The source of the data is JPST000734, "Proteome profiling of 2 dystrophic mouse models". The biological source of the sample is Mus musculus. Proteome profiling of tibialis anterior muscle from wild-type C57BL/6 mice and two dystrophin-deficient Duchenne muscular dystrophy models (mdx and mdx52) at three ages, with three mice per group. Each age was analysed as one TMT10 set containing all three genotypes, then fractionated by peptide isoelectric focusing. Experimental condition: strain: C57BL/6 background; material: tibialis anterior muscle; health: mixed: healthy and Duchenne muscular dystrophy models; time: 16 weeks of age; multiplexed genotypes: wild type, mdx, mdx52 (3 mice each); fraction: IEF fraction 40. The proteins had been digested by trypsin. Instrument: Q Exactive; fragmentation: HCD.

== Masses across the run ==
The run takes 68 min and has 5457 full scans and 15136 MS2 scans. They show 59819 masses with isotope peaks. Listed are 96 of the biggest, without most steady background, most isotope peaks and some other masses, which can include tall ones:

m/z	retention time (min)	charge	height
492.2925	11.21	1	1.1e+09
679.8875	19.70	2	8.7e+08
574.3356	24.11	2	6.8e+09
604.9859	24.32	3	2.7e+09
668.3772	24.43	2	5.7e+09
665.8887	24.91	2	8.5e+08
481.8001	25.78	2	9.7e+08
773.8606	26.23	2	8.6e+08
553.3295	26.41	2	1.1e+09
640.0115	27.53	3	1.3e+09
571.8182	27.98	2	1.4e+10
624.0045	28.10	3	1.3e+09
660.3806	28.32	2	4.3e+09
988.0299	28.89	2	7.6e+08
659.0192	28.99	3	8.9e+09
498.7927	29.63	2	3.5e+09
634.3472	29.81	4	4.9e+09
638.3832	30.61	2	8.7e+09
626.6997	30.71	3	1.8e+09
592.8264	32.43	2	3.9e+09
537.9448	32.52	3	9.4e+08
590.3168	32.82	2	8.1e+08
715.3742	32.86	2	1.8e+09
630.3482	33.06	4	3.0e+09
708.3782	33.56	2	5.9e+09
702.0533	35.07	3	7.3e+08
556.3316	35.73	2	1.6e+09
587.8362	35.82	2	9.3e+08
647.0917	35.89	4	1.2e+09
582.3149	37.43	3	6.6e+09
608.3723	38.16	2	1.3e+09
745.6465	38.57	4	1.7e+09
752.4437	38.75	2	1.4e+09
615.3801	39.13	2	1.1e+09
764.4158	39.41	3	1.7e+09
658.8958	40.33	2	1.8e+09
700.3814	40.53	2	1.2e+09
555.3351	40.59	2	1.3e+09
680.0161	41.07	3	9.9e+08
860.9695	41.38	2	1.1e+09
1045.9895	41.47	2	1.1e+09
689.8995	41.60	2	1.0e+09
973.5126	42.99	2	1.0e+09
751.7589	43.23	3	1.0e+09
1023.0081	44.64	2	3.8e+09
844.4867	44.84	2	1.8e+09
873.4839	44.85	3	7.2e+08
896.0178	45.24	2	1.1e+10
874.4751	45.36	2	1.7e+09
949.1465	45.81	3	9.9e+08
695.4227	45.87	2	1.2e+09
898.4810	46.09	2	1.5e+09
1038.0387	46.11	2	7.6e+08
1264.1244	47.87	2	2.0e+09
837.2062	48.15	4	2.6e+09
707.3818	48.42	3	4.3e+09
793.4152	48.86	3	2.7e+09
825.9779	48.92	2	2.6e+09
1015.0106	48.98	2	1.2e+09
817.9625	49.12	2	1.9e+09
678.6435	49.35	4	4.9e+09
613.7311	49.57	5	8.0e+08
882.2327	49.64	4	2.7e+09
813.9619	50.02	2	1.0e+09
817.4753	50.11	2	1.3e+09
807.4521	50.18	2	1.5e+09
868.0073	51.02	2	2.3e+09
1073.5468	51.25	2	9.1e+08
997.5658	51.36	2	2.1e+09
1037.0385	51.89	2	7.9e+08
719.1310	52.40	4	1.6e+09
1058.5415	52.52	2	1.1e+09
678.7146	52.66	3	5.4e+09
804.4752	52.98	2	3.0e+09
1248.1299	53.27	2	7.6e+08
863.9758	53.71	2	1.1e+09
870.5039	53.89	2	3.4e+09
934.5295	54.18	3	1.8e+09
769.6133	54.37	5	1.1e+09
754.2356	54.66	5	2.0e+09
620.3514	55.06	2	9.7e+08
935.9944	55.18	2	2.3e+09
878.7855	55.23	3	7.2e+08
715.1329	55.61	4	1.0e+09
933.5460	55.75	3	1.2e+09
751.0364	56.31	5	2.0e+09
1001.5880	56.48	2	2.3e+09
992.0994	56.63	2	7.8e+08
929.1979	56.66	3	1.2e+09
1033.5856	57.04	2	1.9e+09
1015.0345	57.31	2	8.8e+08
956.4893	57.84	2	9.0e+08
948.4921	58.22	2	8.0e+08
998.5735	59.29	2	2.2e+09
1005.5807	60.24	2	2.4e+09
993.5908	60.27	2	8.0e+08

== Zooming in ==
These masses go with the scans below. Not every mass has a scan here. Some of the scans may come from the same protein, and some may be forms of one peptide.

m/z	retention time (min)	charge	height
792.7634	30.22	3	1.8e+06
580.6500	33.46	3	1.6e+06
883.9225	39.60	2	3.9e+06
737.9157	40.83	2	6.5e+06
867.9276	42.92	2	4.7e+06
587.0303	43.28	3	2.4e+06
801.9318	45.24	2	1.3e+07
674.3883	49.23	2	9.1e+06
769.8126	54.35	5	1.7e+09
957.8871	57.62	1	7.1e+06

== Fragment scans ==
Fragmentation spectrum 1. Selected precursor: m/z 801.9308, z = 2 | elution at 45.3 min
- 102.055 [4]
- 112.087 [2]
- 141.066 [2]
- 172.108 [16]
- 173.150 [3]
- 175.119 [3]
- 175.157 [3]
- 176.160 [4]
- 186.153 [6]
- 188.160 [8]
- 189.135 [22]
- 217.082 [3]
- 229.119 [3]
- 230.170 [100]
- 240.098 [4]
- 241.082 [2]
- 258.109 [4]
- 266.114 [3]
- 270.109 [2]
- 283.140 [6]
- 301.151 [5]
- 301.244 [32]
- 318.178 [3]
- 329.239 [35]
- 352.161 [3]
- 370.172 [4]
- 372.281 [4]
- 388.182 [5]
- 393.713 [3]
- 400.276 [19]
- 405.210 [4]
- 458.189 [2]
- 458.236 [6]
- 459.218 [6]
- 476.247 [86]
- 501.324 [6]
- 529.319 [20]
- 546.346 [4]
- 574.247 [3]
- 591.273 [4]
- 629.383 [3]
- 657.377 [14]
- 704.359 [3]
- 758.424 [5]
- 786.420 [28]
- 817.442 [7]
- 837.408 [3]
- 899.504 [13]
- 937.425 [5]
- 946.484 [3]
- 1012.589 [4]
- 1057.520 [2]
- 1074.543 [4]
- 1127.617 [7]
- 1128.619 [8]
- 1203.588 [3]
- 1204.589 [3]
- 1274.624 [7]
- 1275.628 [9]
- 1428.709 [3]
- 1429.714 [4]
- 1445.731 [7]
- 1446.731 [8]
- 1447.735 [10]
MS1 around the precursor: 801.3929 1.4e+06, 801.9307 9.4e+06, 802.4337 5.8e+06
Fragment matches:
175.119 y1+ +R
318.178 y2+ +E(+14.02)
405.210 y3+ +S
476.247 y4+ +A
591.273 y5+ +D
704.359 y6+ +L
817.442 y7+ +L
946.484 y8+ +E
1074.543 y9+ +Q
1203.588 y10+ +E
1274.624 y11+ +A
329.239 b1+ +(+229.16)-V
400.276 b2+ +A
529.319 b3+ +E
657.377 b4+ +Q
786.420 b5+ +E
899.504 b6+ +L
1012.589 b7+ +L
1127.617 b8+ +D
301.151 y2-NH3+
388.182 y3-NH3+
458.236 y4-H2O+
459.218 y4-NH3+
574.247 y5-NH3+
1057.520 y9-NH3+
301.244 a1+
372.281 a2+
501.324 a3+
629.383 a4+
758.424 a5+
229.119 int. LD
240.098 int. EQ-H2O
258.109 int. EQ
458.189 int. AEQE
102.055 imm. E
112.087 imm. R-NH3
230.170 intact tag
1128.619 b8+ iso1
1204.589 y10+ iso1
1275.628 y11+ iso1
ID: (+229.16)-VAEQELLDASE(+14.02)R
Confidence: 65%
Alternatives: (+229.16)-VAEQELLDASER(+14.02), 20%
These differ only in where the modification sits.

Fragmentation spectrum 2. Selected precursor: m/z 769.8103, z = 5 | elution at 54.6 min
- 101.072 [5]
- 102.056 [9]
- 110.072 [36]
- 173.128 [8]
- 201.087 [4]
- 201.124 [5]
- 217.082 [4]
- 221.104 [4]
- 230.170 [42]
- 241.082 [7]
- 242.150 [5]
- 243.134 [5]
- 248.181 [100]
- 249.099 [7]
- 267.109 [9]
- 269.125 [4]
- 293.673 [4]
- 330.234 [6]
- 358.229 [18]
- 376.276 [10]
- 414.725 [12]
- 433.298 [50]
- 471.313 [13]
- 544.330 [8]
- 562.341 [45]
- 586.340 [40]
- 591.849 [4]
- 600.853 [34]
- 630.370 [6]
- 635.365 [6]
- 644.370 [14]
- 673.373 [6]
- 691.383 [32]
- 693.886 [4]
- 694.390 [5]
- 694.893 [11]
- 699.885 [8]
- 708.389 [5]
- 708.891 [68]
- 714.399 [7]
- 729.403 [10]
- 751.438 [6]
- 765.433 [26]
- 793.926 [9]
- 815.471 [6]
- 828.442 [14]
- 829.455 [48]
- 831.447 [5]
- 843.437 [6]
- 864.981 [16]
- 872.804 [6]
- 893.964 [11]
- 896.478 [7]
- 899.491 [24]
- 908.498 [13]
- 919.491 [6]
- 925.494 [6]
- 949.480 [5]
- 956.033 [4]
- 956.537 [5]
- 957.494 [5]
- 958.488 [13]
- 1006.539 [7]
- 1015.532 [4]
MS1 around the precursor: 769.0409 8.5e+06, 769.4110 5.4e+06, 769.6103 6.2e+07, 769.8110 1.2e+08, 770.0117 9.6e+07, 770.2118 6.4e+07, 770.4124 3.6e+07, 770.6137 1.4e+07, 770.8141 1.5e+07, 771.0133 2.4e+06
Fragment matches:
376.276 y1+ +K(+229.16)
433.298 y2+ +G
562.341 y3+ +E
691.383 y4+ +E
828.442 y5+ +H
414.725 y5++
957.494 y6+ +E
586.340 b2+ +(+229.16)-K(+100.02)Q
293.673 b2++
544.330 y3-H2O+
673.373 y4-H2O+
101.072 imm. Q
102.056 imm. E
110.072 imm. H
230.170 intact tag
ID: (+229.16)-K(+100.02)QIDQEK(+229.16)SELQASLEEAEASLEHEEGK(+229.16) at M+2
Confidence: 35%

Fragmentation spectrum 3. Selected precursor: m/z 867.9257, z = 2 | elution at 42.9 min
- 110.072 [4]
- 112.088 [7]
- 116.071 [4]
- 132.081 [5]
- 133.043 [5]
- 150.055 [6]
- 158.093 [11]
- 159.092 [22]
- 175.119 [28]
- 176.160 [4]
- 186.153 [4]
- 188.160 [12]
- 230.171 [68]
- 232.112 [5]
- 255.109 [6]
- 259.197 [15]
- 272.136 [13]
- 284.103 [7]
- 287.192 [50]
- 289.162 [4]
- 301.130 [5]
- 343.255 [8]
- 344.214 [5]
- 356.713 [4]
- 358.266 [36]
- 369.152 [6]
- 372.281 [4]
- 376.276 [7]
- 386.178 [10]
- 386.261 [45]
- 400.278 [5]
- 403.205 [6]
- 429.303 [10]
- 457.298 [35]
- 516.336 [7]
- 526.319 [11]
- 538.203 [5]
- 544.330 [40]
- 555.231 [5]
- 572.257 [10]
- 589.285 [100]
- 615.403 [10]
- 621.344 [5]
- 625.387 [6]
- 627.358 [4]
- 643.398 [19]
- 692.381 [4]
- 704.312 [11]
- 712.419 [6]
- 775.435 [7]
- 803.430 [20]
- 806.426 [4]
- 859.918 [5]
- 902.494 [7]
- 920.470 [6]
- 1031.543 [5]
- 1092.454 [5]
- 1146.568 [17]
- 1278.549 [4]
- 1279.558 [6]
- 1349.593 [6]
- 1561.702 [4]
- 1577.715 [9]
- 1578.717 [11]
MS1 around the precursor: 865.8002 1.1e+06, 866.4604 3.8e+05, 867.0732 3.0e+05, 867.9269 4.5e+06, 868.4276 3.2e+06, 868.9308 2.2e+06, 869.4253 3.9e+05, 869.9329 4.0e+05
Fragment matches:
175.119 y1+ +R
289.162 y2+ +N
403.205 y3+ +N
589.285 y4+ +W
704.312 y5+ +D
1092.454 y8+ +C(+57.02)VE
1278.549 y10+ +SV
1349.593 y11+ +A
287.192 b1+ +(+229.16)-G
386.261 b2+ +V
457.298 b3+ +A
544.330 b4+ +S
643.398 b5+ +V
803.430 b6+ +C(+57.02)
902.494 b7+ +V
1031.543 b8+ +E
1146.568 b9+ +D
158.093 y1-NH3+
272.136 y2-NH3+
386.178 y3-NH3+
572.257 y4-NH3+
526.319 b4-H2O+
625.387 b5-H2O+
259.197 a1+
358.266 a2+
429.303 a3+
516.336 a4+
615.403 a5+
775.435 a6+
301.130 int. WN
112.088 imm. R-NH3
133.043 imm. C(cam)
159.092 imm. W
230.171 intact tag
ID: (+229.16)-GVASVC(+57.02)VEDWNNR
Confidence: 99%

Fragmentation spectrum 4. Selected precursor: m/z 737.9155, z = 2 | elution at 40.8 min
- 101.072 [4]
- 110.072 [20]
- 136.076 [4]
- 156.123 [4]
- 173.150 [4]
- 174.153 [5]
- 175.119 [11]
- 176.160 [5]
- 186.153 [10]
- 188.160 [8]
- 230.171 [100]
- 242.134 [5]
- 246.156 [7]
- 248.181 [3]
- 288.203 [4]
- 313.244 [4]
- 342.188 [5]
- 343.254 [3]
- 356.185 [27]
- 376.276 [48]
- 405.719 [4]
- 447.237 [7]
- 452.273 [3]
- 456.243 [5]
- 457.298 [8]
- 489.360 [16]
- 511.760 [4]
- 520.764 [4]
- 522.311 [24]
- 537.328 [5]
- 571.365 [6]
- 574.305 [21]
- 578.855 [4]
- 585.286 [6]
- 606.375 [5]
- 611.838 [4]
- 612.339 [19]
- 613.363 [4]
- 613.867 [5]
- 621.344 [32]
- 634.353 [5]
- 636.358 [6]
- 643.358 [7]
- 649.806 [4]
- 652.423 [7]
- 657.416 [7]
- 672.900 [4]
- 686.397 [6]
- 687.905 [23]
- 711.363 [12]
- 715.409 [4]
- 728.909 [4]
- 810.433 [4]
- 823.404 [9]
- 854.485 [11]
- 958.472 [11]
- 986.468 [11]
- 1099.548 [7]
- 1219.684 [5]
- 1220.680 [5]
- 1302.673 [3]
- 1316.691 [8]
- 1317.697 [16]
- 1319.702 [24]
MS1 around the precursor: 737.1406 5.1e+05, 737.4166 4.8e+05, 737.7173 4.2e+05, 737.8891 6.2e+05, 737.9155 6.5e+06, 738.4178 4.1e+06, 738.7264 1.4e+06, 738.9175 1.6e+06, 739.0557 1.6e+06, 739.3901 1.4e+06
Fragment matches:
376.276 y1+ +K(+229.16)
489.360 y2+ +L
652.423 y3+ +Y
343.254 b1+ +(+229.16)-L
823.404 b4+ +M(+15.99)WM(+15.99)
986.468 b5+ +Y
1099.548 b6+ +L
958.472 a5+
728.909 precursor-H2O++
136.076 imm. Y
230.171 intact tag
ID: (+229.16)-LM(+15.99)WM(+15.99)YLK(+229.16)
Confidence: 45%

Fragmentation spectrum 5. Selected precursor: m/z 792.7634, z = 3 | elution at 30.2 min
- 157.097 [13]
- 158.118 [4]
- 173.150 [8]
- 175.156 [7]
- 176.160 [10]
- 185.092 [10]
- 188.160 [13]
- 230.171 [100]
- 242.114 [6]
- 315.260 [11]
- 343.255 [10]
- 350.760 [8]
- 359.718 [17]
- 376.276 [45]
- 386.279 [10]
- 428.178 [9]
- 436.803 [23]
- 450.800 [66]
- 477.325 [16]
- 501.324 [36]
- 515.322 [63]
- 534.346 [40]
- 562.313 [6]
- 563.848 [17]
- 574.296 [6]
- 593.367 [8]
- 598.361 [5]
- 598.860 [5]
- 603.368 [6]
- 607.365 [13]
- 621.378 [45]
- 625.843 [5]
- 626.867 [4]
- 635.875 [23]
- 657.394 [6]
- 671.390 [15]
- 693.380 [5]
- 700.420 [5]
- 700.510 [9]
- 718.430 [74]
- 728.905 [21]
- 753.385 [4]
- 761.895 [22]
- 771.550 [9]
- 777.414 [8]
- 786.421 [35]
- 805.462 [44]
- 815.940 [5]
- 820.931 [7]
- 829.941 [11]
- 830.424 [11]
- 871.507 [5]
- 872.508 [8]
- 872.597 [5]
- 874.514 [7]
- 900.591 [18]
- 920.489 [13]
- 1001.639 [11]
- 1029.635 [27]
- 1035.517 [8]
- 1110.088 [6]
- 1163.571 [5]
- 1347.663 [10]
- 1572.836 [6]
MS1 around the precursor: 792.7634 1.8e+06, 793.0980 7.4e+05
Fragment matches:
376.276 y1+ +K(+229.16)
477.325 y2+ +T
534.346 y3+ +G
621.378 y4+ +S
718.430 y5+ +P
359.718 y5++
805.462 y6+ +S
920.489 y7+ +D
1035.517 y8+ +D
1163.571 y10+ +GA
1347.663 y12+ +PS
343.255 b1+ +(+229.16)-L
700.510 b2+ +K(+229.16)
350.760 b2++
771.550 b3+ +A
386.279 b3++
900.591 b4+ +E
450.800 b4++
1029.635 b5+ +E
515.322 b5++
563.848 b6++ +P
607.365 b7++ +S
635.875 b8++ +G
671.390 b9++ +A
728.905 b10++ +D
786.421 b11++ +D
829.941 b12++ +S
603.368 y4-H2O+
700.420 y5-H2O+
598.361 b7-H2O++
626.867 b8-H2O++
777.414 b11-H2O++
820.931 b12-H2O++
315.260 a1+
872.597 a4+
1001.639 a5+
157.097 int. PS-CO
185.092 int. PS
242.114 int. PSG
428.178 int. PSGAD
230.171 intact tag
598.860 b7-H2O++ iso1
ID: (+229.16)-LK(+229.16)AEEPSGADDSPSGTK(+229.16)
Confidence: 90%

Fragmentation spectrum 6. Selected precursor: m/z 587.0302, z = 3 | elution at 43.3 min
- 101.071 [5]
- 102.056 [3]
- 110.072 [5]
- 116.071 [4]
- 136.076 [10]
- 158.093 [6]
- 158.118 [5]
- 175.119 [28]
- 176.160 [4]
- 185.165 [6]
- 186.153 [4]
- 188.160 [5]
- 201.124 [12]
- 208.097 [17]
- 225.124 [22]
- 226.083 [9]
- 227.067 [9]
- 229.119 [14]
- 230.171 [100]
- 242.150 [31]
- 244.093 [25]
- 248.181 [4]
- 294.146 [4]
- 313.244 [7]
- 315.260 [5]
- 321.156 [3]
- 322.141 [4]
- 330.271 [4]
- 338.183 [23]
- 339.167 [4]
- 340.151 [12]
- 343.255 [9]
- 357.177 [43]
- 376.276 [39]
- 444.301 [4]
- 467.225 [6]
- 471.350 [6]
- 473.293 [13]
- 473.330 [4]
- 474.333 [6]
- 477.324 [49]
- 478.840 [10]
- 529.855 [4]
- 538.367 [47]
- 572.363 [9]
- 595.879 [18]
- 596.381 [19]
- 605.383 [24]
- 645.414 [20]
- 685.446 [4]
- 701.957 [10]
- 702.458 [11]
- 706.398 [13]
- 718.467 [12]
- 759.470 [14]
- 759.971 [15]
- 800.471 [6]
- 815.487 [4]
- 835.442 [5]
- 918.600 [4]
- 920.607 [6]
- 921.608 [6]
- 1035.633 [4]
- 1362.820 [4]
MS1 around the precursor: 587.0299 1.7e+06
Fragment matches:
376.276 y1+ +K(+229.16)
477.324 y2+ +T
605.383 y3+ +Q
718.467 y4+ +L
538.367 y5++ +K(+229.16)
595.879 y6++ +D
645.414 y7++ +V
701.957 y8++ +L
759.470 y9++ +D
242.150 b2+ +LQ
357.177 b3+ +D
529.855 y5-NH3++
225.124 b2-NH3+
339.167 b3-H2O+
340.151 b3-NH3+
201.124 int. DL-CO
229.119 int. DL
244.093 int. QD
471.350 int. K(+229.16)L
473.293 int. DK(+229.16)
572.363 int. VDK(+229.16)
685.446 int. LVDK(+229.16)
101.071 imm. Q
230.171 intact tag
596.381 y6++ iso1
702.458 y8++ iso1
759.971 y9++ iso1
ID: LQDLVDK(+229.16)LQTK(+229.16)
Confidence: 99%

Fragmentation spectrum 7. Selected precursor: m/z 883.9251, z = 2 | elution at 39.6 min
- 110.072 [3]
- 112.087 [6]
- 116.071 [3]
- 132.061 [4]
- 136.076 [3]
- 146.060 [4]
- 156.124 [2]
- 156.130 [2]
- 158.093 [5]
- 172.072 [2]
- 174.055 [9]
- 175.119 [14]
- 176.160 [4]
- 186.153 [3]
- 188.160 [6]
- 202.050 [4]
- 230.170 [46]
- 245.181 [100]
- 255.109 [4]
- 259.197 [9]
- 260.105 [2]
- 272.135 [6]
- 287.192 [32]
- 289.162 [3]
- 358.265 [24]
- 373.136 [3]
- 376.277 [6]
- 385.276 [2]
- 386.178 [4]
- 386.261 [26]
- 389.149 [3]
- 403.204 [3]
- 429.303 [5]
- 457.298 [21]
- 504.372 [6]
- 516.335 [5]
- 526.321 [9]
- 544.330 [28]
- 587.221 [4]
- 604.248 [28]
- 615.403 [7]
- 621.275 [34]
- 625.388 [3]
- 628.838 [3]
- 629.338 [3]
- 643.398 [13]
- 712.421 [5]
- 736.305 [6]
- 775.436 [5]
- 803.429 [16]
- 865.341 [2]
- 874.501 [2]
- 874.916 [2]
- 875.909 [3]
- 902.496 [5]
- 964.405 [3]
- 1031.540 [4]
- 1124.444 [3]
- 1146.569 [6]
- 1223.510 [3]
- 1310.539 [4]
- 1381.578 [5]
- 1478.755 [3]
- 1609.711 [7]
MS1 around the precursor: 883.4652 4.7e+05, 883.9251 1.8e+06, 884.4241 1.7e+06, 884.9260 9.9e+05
Relative to scan 3, this peptide measures about 32.00 Da heavier. The peaks in common include that scan's b5+, b6+, b7+, b8+, b9+, y1+, y2+ and y3+. Shifted by that mass: scan 3's y4+ to 621.275, y5+ to 736.305, y8+ to 1124.444, y10+ to 1310.539, y11+ to 1381.578.
Fragment matches:
175.119 y1+ +R
289.162 y2+ +N
403.204 y3+ +N
621.275 y4+ +W(+31.99)
736.305 y5+ +D
865.341 y6+ +E
964.405 y7+ +V
1124.444 y8+ +C(+57.02)
1223.510 y9+ +V
1310.539 y10+ +S
1381.578 y11+ +A
287.192 b1+ +(+229.16)-G
386.261 b2+ +V
457.298 b3+ +A
544.330 b4+ +S
643.398 b5+ +V
803.429 b6+ +C(+57.02)
902.496 b7+ +V
1031.540 b8+ +E
1146.569 b9+ +D
158.093 y1-NH3+
272.135 y2-NH3+
386.178 y3-NH3+
604.248 y4-NH3+
526.321 b4-H2O+
625.388 b5-H2O+
259.197 a1+
358.265 a2+
429.303 a3+
516.335 a4+
615.403 a5+
775.436 a6+
874.501 a7+
874.916 precursor-H2O++
260.105 int. VC(+57.02)
389.149 int. C(+57.02)VE
112.087 imm. R-NH3
230.170 intact tag
ID: (+229.16)-GVASVC(+57.02)VEDW(+31.99)NNR
Confidence: 90%

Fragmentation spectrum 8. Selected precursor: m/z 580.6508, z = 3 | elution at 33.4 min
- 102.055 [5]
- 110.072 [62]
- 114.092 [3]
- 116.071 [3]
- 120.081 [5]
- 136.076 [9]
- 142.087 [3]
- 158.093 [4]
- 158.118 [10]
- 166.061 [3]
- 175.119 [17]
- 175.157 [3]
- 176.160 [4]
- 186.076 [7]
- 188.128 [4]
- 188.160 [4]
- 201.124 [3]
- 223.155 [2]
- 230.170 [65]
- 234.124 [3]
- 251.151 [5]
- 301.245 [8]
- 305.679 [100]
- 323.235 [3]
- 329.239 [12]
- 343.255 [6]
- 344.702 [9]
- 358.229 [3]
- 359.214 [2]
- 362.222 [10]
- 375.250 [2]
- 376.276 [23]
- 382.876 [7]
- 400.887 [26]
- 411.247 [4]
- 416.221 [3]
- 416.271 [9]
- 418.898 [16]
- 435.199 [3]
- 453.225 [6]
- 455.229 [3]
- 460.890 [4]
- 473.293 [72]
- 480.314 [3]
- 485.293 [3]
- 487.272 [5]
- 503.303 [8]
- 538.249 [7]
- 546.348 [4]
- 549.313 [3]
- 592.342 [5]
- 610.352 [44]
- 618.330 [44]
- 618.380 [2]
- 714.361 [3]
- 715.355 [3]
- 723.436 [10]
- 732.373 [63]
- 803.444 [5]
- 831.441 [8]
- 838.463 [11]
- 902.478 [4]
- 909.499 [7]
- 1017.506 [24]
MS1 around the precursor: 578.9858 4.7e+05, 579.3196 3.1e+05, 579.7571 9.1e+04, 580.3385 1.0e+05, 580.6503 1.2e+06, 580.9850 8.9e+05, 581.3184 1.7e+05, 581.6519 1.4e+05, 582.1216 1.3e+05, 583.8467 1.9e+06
Fragment matches:
376.276 y1+ +K(+229.16)
473.293 y2+ +D(-18.01)
610.352 y3+ +H
305.679 y3++
723.436 y4+ +L
362.222 y4++
838.463 y5+ +D
909.499 y6+ +A
329.239 b1+ +(+229.16)-V
416.271 b2+ +S
503.303 b3+ +S
618.330 b4+ +D
732.373 b5+ +N
831.441 b6+ +V
902.478 b7+ +A
1017.506 b8+ +D
592.342 y3-H2O+
485.293 b3-H2O+
714.361 b5-H2O+
301.245 a1+
803.444 a6+
223.155 int. LH-CO
251.151 int. LH
110.072 imm. H
230.170 intact tag
ID: (+229.16)-VSSDNVADLHD(-18.01)K(+229.16)
Confidence: 90%

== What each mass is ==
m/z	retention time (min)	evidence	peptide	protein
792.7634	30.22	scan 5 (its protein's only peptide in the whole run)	(+229.16)-LK(+229.16)AEEPSGADDSPSGTK(+229.16)	Zc3h11a (rests on one peptide)
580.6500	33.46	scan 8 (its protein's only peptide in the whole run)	(+229.16)-VSSDNVADLHD(-18.01)K(+229.16)	Psmb5 (rests on one peptide)
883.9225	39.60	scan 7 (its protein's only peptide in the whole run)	(+229.16)-GVASVC(+57.02)VEDW(+31.99)NNR	Ighm (rests on one peptide)
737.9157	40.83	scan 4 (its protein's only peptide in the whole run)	(+229.16)-LM(+15.99)WM(+15.99)YLK(+229.16) (only a guess)	Ccdc127, if the peptide is right (rests on one peptide)
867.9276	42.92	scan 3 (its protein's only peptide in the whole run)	(+229.16)-GVASVC(+57.02)VEDWNNR	Ighm (rests on one peptide)
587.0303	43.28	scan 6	LQDLVDK(+229.16)LQTK(+229.16)	Myh4
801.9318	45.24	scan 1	(+229.16)-VAEQELLDASE(+14.02)R (site uncertain)	Myh4
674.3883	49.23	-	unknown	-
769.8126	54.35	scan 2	(+229.16)-K(+100.02)QIDQEK(+229.16)SELQASLEEAEASLEHEEGK(+229.16) at M+2 (only a guess)	Myh4, if the peptide is right
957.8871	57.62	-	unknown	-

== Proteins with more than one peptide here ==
- Scans 1 and 6: 2 peptides of Myosin-4 (Myh4, Q5SX39). These scans cover residues 1705-1716 and 1868-1878 of its 1939 residues. Scan 2 may belong here too.